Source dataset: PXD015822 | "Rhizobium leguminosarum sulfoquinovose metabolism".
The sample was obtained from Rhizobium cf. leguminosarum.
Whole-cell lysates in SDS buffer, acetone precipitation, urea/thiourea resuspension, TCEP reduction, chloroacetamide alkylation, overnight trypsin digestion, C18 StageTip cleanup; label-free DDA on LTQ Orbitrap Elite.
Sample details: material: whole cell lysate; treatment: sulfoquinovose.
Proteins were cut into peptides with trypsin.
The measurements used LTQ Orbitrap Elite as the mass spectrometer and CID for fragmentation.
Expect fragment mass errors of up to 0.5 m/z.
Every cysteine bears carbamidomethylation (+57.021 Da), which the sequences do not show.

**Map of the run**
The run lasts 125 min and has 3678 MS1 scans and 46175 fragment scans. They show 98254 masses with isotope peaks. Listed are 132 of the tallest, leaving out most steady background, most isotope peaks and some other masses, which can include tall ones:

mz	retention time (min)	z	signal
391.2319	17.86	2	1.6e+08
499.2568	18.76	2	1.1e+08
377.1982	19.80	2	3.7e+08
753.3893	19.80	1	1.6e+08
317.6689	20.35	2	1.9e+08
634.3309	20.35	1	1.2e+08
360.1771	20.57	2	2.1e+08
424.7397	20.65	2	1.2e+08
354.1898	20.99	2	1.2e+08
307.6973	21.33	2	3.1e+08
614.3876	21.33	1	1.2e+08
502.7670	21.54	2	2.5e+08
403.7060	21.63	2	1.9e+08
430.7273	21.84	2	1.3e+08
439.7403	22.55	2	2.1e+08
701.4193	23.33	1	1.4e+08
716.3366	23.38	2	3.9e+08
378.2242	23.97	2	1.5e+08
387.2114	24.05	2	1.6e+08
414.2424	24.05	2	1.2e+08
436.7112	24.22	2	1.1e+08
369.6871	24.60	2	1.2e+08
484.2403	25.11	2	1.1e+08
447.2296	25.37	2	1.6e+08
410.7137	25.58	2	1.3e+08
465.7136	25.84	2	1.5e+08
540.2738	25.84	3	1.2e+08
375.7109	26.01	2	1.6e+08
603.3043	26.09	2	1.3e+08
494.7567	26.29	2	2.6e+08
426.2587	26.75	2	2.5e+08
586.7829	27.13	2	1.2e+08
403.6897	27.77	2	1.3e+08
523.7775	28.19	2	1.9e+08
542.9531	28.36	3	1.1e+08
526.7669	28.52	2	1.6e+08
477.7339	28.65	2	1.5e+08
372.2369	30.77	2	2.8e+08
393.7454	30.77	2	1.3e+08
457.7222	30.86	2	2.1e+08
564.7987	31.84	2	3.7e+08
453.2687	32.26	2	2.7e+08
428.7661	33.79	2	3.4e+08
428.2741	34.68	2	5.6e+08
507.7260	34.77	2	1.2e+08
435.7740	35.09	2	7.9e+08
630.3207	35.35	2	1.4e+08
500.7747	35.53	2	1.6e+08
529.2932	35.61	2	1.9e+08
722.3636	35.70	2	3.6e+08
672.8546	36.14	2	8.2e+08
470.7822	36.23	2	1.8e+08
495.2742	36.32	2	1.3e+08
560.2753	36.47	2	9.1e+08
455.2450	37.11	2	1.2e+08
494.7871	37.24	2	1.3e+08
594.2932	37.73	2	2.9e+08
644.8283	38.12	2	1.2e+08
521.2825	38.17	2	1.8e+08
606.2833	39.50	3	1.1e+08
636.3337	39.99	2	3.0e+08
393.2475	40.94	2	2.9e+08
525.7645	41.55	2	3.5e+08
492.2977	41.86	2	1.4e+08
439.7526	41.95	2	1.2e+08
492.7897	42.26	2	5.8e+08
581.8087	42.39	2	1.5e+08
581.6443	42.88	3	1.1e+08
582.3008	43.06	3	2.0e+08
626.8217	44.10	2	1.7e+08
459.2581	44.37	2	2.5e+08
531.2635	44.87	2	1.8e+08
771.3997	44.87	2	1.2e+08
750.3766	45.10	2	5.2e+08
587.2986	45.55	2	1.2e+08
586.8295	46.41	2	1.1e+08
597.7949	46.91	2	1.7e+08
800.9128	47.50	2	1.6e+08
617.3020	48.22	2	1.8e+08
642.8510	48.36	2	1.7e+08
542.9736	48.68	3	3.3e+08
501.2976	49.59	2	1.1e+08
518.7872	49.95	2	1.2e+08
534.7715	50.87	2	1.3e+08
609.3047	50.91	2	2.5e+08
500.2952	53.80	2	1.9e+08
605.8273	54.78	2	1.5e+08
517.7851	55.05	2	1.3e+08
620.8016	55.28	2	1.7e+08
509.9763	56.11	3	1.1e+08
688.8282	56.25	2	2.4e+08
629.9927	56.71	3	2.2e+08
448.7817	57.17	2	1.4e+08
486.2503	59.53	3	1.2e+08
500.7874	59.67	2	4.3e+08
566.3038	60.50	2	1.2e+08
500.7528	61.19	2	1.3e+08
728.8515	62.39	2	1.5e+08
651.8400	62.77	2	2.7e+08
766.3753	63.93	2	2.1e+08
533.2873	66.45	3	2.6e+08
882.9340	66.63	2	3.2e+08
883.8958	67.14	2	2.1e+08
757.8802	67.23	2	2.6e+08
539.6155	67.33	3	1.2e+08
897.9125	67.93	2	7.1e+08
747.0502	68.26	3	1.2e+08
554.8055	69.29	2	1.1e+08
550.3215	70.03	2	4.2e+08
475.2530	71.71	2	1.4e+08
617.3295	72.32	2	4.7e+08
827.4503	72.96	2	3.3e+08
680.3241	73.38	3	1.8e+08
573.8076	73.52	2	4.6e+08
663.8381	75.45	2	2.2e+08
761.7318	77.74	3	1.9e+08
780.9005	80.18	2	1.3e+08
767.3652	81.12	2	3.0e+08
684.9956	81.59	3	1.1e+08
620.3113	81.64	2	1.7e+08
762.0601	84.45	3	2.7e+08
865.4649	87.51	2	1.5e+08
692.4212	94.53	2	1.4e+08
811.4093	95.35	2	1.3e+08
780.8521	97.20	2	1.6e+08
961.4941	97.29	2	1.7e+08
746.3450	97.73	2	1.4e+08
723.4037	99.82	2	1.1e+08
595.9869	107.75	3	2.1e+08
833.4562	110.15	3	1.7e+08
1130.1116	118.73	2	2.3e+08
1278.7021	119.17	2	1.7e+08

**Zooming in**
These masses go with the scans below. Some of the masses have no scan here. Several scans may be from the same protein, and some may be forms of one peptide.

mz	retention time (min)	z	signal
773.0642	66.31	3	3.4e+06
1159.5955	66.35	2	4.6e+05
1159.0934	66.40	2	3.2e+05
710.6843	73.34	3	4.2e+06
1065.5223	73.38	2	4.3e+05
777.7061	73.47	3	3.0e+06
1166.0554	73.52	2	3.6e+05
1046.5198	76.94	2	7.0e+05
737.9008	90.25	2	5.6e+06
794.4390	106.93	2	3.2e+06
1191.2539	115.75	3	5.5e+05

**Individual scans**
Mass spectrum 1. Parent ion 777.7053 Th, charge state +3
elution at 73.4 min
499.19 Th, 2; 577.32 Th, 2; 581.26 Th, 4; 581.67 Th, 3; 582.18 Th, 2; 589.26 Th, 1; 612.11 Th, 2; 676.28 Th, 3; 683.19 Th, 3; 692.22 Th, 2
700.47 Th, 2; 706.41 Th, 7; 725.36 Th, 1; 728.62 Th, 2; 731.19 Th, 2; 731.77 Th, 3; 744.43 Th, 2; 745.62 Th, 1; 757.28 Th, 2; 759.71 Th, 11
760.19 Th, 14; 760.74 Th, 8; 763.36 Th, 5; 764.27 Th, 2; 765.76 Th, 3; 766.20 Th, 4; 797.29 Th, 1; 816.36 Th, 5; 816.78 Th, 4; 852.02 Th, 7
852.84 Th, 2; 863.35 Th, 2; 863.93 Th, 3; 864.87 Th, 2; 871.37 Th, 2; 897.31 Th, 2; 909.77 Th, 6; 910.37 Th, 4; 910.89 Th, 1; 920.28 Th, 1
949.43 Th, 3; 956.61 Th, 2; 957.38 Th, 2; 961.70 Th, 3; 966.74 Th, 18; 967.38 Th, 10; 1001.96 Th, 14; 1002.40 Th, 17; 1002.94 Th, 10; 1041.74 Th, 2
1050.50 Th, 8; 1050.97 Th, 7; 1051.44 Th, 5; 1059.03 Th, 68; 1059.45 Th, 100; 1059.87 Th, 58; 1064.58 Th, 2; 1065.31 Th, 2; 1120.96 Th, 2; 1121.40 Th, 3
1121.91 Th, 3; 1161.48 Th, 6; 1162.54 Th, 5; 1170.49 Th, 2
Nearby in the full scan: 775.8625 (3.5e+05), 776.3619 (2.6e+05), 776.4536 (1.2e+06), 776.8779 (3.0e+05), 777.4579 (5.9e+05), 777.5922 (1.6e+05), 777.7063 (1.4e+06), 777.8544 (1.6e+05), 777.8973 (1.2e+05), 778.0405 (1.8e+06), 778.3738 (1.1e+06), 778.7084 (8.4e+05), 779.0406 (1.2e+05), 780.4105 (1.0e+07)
Best match: TLNANDALGHYPDWSSPTMLK - 99%
Annotation: 676.28: y6 | 763.36: y7 | 949.43: y8 | 1161.48: y10 | 581.26: y10 2+ | 760.19: y13 2+ | 816.36: y14 2+ | 852.02: y15 2+ | 966.74: y17 2+ | 1002.40: y18 2+ | 1059.45: y19 2+ | 700.47: b7 | 1170.49: b11 | 764.27: y7 M+1 | 1162.54: y10 M+1

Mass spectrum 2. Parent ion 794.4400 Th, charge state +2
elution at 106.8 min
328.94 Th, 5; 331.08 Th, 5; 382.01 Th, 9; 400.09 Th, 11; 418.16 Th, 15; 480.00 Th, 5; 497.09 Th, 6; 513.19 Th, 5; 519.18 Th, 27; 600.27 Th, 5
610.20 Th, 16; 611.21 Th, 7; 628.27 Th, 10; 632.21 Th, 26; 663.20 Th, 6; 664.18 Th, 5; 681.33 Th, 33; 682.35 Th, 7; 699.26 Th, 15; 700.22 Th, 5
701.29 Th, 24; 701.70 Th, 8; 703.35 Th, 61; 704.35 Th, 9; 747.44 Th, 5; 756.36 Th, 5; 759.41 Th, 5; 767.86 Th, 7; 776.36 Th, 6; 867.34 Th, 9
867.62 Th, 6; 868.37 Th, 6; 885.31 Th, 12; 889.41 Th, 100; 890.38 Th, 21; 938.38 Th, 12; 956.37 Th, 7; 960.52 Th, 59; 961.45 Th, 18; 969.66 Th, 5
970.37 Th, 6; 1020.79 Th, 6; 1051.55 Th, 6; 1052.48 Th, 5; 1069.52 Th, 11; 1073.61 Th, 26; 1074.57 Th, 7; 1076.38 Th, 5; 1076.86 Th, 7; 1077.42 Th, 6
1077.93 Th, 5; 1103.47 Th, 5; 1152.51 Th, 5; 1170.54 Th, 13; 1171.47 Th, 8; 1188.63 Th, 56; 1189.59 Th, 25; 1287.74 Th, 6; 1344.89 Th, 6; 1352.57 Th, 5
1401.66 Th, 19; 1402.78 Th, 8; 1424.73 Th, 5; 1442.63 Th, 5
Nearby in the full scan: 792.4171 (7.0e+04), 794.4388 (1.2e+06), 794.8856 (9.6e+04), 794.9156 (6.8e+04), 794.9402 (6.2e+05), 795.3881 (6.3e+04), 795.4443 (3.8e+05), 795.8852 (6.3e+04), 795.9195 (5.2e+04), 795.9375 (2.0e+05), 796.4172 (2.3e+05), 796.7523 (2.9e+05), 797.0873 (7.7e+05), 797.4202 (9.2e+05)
Best match: SVGGVDLAWAITSLAK - 99%
Annotation: 331.08: y3 | 418.16: y4 | 519.18: y5 | 632.21: y6 | 703.35: y7 | 889.41: y8 | 960.52: y9 | 1073.61: y10 | 1188.63: y11 | 1287.74: y12 | 1401.66: y14 | 701.29: y14 2+ | 400.09: b5 | 628.27: b7 | 699.26: b8 | 885.31: b9 | 956.37: b10 | 1069.52: b11 | 1170.54: b12 | 382.01: b5-H2O | 497.09: b6-H2O | 610.20: b7-H2O | 681.33: b8-H2O | 867.34: b9-H2O | 938.38: b10-H2O | 1051.55: b11-H2O | 1152.51: b12-H2O | 1352.57: b14-H2O | 600.27: a7 | 682.35: b8-H2O M+1 | 700.22: b8 M+1 | 704.35: y7 M+1 | 890.38: y8 M+1 | 961.45: y9 M+1 | 1074.57: y10 M+1 | 1189.59: y11 M+1 | 1402.78: y14 M+1

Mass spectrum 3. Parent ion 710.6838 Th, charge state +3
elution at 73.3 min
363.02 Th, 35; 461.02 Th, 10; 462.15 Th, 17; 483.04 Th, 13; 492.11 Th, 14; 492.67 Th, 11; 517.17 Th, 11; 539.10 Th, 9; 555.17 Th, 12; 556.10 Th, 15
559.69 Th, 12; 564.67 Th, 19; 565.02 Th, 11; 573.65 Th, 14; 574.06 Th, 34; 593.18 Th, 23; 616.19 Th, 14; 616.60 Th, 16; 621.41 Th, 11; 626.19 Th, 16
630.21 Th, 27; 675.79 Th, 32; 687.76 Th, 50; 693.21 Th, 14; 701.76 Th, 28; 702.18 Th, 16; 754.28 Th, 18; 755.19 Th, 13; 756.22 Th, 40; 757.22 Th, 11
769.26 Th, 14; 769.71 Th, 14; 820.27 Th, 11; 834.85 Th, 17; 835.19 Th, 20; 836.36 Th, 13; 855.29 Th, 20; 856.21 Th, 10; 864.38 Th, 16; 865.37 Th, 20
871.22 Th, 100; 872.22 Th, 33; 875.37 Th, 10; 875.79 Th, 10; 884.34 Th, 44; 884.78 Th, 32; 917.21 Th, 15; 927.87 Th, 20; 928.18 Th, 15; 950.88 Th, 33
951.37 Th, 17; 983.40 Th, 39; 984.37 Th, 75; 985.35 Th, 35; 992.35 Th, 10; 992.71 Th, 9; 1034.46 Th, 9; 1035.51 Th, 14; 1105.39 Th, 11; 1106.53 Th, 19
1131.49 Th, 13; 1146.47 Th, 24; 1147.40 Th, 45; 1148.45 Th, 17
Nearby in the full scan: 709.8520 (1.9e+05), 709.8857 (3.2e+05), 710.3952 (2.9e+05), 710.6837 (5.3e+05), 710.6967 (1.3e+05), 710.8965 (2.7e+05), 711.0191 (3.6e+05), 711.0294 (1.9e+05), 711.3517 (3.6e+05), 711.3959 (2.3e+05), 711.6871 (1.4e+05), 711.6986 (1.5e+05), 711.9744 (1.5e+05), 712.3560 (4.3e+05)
Best match: TKPTQDLAGAYIDYMVSEK - 99%
Annotation: 363.02: y3 | 462.15: y4 | 593.18: y5 | 756.22: y6 | 871.22: y7 | 984.37: y8 | 1147.40: y9 | 950.88: y17 2+ | 556.10: b5 | 855.29: b8 | 983.40: b10 | 492.11: b10 2+ | 1146.47: b11 | 573.65: b11 2+ | 630.21: b12 2+ | 687.76: b13 2+ | 769.26: b14 2+ | 834.85: b15 2+ | 884.34: b16 2+ | 927.87: b17 2+ | 992.35: b18 2+ | 621.41: b12-H2O 2+ | 757.22: y6 M+1 | 856.21: b8 M+1 | 872.22: y7 M+1 | 985.35: y8 M+1 | 1148.45: y9 M+1

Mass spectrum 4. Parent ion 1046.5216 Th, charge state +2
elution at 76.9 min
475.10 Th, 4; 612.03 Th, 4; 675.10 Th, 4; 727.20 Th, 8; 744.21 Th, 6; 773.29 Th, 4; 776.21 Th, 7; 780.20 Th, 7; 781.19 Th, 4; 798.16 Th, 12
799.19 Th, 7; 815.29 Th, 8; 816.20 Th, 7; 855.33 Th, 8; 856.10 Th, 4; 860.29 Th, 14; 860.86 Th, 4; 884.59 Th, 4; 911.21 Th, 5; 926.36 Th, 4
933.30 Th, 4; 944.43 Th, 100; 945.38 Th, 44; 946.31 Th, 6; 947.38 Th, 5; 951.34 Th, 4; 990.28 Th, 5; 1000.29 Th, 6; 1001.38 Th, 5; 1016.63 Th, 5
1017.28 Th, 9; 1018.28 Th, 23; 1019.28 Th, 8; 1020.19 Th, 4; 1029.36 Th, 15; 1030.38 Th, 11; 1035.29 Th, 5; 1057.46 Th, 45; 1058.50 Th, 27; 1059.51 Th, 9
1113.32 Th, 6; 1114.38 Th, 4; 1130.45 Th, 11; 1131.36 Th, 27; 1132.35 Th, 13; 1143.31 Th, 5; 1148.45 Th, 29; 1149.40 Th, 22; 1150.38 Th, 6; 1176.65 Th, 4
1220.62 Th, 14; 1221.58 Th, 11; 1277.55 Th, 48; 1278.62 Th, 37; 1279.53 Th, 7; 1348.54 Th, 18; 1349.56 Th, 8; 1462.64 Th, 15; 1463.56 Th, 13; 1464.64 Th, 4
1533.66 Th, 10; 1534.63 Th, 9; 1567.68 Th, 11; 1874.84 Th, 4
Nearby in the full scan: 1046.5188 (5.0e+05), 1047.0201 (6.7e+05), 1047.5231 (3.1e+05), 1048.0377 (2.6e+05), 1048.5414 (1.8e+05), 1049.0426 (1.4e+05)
Best match: AAETWANAGYLPATSLAADAK - 99%
Annotation: 475.10: y5 | 776.21: y8 | 944.43: y10 | 1057.46: y11 | 1220.62: y12 | 1277.55: y13 | 1348.54: y14 | 1462.64: y15 | 1533.66: y16 | 860.29: y17 2+ | 744.21: b7 | 815.29: b8 | 1035.29: b10 | 1148.45: b11 | 1874.84: b19 | 926.36: y10-H2O | 612.03: b6-H2O | 727.20: b7-NH3 | 798.16: b8-NH3 | 855.33: b9-NH3 | 1017.28: b10-H2O | 1018.28: b10-NH3 | 1130.45: b11-H2O | 1131.36: b11-NH3 | 799.19: b8-NH3 M+1 | 945.38: y10 M+1 | 1019.28: b10-NH3 M+1 | 1058.50: y11 M+1 | 1132.35: b11-NH3 M+1 | 1149.40: b11 M+1 | 1221.58: y12 M+1 | 1278.62: y13 M+1 | 1349.56: y14 M+1 | 1463.56: y15 M+1 | 1534.63: y16 M+1

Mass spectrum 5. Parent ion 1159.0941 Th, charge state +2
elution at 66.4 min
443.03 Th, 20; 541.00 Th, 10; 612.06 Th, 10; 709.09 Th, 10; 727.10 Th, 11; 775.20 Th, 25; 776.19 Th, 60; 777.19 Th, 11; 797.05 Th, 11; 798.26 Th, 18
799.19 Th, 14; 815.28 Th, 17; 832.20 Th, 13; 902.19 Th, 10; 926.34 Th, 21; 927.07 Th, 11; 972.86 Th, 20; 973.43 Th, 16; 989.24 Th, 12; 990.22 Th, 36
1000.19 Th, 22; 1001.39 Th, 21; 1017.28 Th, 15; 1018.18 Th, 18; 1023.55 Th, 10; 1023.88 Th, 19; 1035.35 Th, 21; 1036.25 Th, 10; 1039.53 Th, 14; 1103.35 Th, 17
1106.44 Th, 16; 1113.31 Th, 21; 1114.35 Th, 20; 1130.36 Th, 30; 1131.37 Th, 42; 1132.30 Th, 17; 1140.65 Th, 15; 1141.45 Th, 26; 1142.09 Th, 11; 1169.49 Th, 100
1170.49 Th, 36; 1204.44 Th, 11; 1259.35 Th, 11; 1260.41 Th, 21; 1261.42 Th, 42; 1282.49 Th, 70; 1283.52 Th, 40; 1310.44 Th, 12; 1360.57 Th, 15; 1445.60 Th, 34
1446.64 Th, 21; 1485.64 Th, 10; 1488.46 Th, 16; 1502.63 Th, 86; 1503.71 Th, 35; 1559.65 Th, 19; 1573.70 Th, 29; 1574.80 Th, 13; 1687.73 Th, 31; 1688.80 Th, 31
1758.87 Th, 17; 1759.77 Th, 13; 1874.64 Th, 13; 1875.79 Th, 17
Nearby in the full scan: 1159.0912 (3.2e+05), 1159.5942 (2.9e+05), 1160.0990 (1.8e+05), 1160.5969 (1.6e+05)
Compared with scan 4, the neutral mass is about 225.14 Da heavier. Shared peaks include scan 4's b8, b10 and b19. Moved by the same mass: scan 4's y8 to 1001.39 (y10 here), y10 to 1169.49 (y12 here), y11 to 1282.49 (y13 here), y12 to 1445.60 (y14 here), y13 to 1502.63 (y15 here).
Best match: AAETWANAGYLPATSLAADAKPK - 99%
Annotation: 443.03: y4 | 1001.39: y10 | 1169.49: y12 | 1282.49: y13 | 1445.60: y14 | 1502.63: y15 | 1573.70: y16 | 1687.73: y17 | 1758.87: y18 | 972.86: y19 2+ | 1023.88: y20 2+ | 815.28: b8 | 1035.35: b10 | 1874.64: b19 | 1485.64: y15-NH3 | 541.00: b5-H2O | 612.06: b6-H2O | 727.10: b7-NH3 | 798.26: b8-NH3 | 1017.28: b10-H2O | 1018.18: b10-NH3 | 1130.36: b11-H2O | 1131.37: b11-NH3 | 1036.25: b10 M+1 | 1132.30: b11-NH3 M+1 | 1170.49: y12 M+1 | 1283.52: y13 M+1 | 1446.64: y14 M+1 | 1503.71: y15 M+1 | 1574.80: y16 M+1 | 1688.80: y17 M+1 | 1875.79: b19 M+1

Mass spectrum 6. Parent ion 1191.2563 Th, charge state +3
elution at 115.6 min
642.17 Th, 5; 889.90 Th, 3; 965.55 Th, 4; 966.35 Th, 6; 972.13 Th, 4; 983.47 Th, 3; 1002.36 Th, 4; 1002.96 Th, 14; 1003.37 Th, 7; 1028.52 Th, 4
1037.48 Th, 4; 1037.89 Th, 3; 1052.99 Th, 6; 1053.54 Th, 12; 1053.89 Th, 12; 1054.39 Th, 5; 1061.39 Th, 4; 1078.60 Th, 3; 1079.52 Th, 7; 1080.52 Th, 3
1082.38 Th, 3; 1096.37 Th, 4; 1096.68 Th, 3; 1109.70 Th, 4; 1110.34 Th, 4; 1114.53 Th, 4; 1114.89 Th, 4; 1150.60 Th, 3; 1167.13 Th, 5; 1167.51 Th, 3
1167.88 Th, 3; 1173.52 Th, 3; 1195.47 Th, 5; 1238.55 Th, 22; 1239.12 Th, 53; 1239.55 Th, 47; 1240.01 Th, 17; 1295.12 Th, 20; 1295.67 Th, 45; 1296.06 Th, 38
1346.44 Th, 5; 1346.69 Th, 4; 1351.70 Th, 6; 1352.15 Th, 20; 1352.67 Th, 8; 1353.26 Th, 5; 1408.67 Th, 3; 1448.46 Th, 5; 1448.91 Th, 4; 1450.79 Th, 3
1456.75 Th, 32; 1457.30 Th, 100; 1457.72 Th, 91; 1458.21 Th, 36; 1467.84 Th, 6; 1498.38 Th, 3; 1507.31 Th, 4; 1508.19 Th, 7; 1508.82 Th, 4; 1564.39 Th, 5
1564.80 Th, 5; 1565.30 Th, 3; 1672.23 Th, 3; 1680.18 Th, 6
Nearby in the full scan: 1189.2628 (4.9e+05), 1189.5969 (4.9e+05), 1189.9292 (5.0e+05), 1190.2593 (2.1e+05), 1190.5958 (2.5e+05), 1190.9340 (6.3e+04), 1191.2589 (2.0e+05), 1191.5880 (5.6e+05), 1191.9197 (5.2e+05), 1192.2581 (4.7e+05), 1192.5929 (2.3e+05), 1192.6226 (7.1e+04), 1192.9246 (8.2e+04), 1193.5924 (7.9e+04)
Best match: TIDDNTPLLLSGNITPEAFVDAMDKDYQAYLK - 90%
Annotation: 1028.52: y8 | 1002.96: y17 2+ | 1052.99: y18 2+ | 1109.70: y19 2+ | 1238.55: y22 2+ | 1295.12: y23 2+ | 1352.15: y24 2+ | 1456.75: y26 2+ | 1507.31: y27 2+ | 1564.39: y28 2+ | 983.47: b9 | 1096.68: b10 | 1467.84: b14 | 642.17: b6-H2O | 1078.60: b10-H2O | 1079.52: b10-NH3 | 1450.79: b14-NH3 | 1080.52: b10-NH3 M+1

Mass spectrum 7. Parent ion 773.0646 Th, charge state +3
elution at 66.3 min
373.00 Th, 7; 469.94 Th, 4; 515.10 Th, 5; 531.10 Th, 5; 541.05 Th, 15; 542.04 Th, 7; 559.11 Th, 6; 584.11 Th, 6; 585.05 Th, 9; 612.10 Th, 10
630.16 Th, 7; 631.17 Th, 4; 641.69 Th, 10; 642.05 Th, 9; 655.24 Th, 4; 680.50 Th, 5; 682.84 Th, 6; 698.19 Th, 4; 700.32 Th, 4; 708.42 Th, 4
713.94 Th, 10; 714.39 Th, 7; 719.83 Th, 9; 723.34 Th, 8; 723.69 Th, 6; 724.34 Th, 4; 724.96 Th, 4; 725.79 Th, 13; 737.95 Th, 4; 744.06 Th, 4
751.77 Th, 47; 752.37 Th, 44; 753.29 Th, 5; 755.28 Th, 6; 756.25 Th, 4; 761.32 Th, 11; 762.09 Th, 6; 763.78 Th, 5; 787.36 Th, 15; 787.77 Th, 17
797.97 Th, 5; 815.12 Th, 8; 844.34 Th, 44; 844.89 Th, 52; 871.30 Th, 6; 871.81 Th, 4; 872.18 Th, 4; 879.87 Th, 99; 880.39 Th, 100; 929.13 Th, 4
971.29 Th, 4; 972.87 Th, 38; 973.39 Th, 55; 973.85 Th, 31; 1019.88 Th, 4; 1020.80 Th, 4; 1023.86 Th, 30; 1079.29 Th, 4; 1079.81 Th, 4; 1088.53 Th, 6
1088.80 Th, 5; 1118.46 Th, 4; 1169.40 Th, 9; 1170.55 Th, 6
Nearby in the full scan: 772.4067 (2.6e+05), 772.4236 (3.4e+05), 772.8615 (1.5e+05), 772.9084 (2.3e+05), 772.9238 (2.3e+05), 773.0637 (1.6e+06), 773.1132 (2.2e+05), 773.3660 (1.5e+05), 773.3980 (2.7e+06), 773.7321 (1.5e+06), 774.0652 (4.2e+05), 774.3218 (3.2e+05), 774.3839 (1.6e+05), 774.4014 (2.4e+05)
The same neutral mass as scan 5, at another charge and at about the same time. The peaks in common include scan 5's b8, y12, y19 2+ and y20 2+.
Best match: AAETWANAGYLPATSLAADAKPK - 99%
Annotation: 1169.40: y12 | 585.05: y12 2+ | 641.69: y13 2+ | 723.34: y14 2+ | 751.77: y15 2+ | 787.77: y16 2+ | 844.34: y17 2+ | 879.87: y18 2+ | 972.87: y19 2+ | 1023.86: y20 2+ | 725.79: y21 3+ | 373.00: b4 | 559.11: b5 | 630.16: b6 | 744.06: b7 | 815.12: b8 | 541.05: b5-H2O or y5-NH3 | 612.10: b6-H2O or y6-NH3 | 1170.55: y12 M+1

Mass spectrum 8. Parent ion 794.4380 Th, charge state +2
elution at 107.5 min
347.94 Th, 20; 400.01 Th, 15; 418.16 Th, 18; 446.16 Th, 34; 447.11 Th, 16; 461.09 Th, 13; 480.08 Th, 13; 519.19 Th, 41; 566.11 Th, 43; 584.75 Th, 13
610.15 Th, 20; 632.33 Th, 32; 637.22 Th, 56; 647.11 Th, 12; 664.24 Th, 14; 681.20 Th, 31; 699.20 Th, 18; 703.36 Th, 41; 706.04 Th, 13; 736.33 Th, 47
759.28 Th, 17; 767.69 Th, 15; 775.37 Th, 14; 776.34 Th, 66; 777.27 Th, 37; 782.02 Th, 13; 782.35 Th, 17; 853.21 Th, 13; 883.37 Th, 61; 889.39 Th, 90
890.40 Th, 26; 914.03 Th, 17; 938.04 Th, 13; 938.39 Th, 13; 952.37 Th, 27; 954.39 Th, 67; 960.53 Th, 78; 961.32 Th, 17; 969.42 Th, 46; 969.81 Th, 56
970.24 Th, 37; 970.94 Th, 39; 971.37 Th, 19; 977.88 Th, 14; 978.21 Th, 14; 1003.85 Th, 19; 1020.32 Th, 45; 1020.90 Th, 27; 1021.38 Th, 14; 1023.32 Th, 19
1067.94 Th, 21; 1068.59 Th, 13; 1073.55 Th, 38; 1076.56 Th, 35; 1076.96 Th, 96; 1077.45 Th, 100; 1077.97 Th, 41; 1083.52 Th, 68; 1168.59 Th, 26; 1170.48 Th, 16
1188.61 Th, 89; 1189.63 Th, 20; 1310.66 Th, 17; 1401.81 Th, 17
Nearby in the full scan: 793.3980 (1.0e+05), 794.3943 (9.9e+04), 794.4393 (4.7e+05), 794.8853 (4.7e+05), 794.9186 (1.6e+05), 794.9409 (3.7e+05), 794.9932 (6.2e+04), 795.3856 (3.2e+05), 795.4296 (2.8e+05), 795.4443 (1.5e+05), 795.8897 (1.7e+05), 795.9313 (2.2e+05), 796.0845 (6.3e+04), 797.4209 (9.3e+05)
The same precursor as scan 2. The peaks in common include scan 2's y5, y6, y7, y8, y9, y10, y11 and y14.
Best match: SVGGVDLAWAITSLAK - 99%
Annotation: 418.16: y4 | 519.19: y5 | 632.33: y6 | 703.36: y7 | 889.39: y8 | 960.53: y9 | 1073.55: y10 | 1188.61: y11 | 1401.81: y14 | 400.01: b5 | 699.20: b8 | 1170.48: b12 | 610.15: b7-H2O | 938.39: b10-H2O | 890.40: y8 M+1 | 1189.63: y11 M+1

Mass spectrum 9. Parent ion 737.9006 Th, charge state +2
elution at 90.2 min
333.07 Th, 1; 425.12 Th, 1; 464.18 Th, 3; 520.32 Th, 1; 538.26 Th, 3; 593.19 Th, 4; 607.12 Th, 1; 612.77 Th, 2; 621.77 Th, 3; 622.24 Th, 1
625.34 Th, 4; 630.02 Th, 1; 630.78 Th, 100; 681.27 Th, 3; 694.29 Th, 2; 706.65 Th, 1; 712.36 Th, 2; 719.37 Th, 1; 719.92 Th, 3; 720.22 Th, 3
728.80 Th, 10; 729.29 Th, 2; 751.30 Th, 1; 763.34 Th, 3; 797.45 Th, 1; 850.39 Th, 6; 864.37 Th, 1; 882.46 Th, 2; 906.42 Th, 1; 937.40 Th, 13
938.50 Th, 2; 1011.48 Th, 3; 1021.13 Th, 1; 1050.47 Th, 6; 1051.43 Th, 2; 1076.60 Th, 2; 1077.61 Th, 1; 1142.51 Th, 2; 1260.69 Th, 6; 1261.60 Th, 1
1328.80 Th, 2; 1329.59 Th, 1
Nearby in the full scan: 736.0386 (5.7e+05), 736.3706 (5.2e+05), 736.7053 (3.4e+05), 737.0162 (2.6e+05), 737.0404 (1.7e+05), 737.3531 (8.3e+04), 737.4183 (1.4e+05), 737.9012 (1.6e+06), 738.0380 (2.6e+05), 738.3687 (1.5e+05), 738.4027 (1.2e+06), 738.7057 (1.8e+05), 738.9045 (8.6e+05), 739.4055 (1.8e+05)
Best match: LTPLLSSGIEMWK - 99%
Annotation: 464.18: y3 | 593.19: y4 | 763.34: y6 | 850.39: y7 | 937.40: y8 | 1050.47: y9 | 1260.69: y11 | 630.78: y11 2+ | 681.27: y12 2+ | 538.26: b5 | 625.34: b6 | 712.36: b7 | 882.46: b9 | 1011.48: b10 | 1142.51: b11 | 1328.80: b12 | 621.77: y11-H2O 2+ | 520.32: b5-H2O | 728.80: p-H2O 2+ | 938.50: y8 M+1 | 1051.43: y9 M+1 | 1261.60: y11 M+1

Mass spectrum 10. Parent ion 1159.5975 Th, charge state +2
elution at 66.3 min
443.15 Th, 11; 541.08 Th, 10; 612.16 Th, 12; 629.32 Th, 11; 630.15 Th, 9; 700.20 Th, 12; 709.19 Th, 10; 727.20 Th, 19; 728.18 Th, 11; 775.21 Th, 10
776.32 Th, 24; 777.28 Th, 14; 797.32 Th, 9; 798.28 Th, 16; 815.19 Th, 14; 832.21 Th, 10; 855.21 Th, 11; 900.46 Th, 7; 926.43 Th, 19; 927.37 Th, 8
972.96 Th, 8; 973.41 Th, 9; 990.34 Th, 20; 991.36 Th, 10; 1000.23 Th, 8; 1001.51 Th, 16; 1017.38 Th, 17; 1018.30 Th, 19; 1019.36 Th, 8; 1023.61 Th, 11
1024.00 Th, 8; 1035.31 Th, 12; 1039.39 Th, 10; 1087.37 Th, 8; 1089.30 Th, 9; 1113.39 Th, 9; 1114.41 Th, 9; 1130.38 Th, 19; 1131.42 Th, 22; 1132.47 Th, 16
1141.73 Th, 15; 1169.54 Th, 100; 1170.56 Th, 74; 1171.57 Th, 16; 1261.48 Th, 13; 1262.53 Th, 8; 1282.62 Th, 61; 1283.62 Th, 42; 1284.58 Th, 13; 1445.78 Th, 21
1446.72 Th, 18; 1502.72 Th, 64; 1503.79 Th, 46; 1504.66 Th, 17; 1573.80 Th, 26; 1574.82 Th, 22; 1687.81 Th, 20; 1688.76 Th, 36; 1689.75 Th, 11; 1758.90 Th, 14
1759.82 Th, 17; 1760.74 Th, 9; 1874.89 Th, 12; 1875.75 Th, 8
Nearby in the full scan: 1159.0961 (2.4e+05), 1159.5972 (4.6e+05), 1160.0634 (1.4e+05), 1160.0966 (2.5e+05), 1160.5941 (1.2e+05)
Best match: AAETWANAGYLPATSLAADAKPK picked at isotope +1 - 99%
Annotation: 443.15: y4 | 629.32: y6 | 700.20: y7 | 900.46: y9 | 1001.51: y10 | 1169.54: y12 | 1282.62: y13 | 1445.78: y14 | 1502.72: y15 | 1573.80: y16 | 1687.81: y17 | 1758.90: y18 | 972.96: y19 2+ | 1023.61: y20 2+ | 815.19: b8 | 1035.31: b10 | 1504.66: b15 | 1688.76: b17 | 1759.82: b18 | 1874.89: b19 | 541.08: b5-H2O | 612.16: b6-H2O | 727.20: b7-NH3 | 797.32: b8-H2O | 798.28: b8-NH3 | 855.21: b9-NH3 | 1017.38: b10-H2O | 1018.30: b10-NH3 | 1130.38: b11-H2O | 1131.42: b11-NH3 | 728.18: b7-NH3 M+1 | 1019.36: b10-NH3 M+1 | 1132.47: b11-NH3 M+1 | 1170.56: y12 M+1 | 1283.62: y13 M+1 | 1446.72: y14 M+1 | 1503.79: y15 M+1 | 1574.82: y16 M+1 | 1689.75: b17 M+1 | 1760.74: b18 M+1 | 1875.75: b19 M+1

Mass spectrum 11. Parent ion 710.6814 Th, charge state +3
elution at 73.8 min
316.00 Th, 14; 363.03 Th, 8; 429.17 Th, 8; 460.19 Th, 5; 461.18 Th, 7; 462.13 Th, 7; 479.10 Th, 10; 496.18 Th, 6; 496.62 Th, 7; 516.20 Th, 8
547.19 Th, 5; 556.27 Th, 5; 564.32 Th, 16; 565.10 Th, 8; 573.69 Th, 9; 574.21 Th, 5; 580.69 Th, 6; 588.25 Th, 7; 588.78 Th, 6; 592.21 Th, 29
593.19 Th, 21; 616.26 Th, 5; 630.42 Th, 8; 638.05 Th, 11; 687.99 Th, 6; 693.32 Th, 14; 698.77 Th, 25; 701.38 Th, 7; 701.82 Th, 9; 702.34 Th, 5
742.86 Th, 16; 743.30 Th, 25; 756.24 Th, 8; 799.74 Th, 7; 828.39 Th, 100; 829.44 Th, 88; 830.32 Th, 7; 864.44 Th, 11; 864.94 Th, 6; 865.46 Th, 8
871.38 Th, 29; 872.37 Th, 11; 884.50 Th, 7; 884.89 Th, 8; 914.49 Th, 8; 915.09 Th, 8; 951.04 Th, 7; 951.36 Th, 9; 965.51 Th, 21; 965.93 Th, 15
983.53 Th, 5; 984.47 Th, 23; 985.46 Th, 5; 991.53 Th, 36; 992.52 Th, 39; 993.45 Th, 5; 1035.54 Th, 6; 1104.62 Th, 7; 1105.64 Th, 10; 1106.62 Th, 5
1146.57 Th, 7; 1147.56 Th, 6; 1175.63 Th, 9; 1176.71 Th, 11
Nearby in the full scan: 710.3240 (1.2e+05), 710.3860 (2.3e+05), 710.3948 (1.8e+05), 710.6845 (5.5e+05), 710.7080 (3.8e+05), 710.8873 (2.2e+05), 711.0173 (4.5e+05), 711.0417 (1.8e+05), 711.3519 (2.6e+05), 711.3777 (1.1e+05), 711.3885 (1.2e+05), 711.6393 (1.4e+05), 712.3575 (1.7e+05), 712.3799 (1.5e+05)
Same precursor as scan 3. The peaks in common include scan 3's b13 2+, b18 2+, y3, y4, y6, y7, y8 and y17 2+.
Best match: TKPTQDLAGAYIDYMVSEK - 99%
Annotation: 363.03: y3 | 462.13: y4 | 756.24: y6 | 871.38: y7 | 984.47: y8 | 951.36: y17 2+ | 556.27: b5 | 983.53: b10 | 1146.57: b11 | 573.69: b11 2+ | 630.42: b12 2+ | 687.99: b13 2+ | 992.52: b18 2+ | 965.51: b10-H2O | 872.37: y7 M+1 | 985.46: y8 M+1

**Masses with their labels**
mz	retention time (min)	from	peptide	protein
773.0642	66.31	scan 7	AAETWANAGYLPATSLAADAKPK	ABC transporter substrate-binding protein (A0A2K9Z0P4)
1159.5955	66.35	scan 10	AAETWANAGYLPATSLAADAKPK picked at isotope +1	ABC transporter substrate-binding protein (A0A2K9Z0P4)
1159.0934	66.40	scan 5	AAETWANAGYLPATSLAADAKPK	ABC transporter substrate-binding protein (A0A2K9Z0P4)
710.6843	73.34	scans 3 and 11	TKPTQDLAGAYIDYMVSEK	ABC transporter substrate-binding protein (A0A2K9Z0P4)
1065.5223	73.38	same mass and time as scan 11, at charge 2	TKPTQDLAGAYIDYMVSEK	ABC transporter substrate-binding protein (A0A2K9Z0P4)
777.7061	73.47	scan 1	TLNANDALGHYPDWSSPTMLK	ABC transporter substrate-binding protein (A0A2K9Z0P4)
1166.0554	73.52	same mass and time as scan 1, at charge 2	TLNANDALGHYPDWSSPTMLK	ABC transporter substrate-binding protein (A0A2K9Z0P4)
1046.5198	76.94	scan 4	AAETWANAGYLPATSLAADAK	ABC transporter substrate-binding protein (A0A2K9Z0P4)
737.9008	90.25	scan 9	LTPLLSSGIEMWK	ABC transporter substrate-binding protein (A0A2K9Z0P4)
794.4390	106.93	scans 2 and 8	SVGGVDLAWAITSLAK	ABC transporter substrate-binding protein (A0A2K9Z0P4)
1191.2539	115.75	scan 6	TIDDNTPLLLSGNITPEAFVDAMDKDYQAYLK	ABC transporter substrate-binding protein (A0A2K9Z0P4)

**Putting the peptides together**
- Scans 1, 2, 3, 4, 5, 6, 7, 8, 9, 10 and 11: 7 peptides of ABC transporter substrate-binding protein (CUJ84_Chr001412, A0A2K9Z0P4, Rhizobium leguminosarum). These scans cover residues 322-445 of its 448 residues.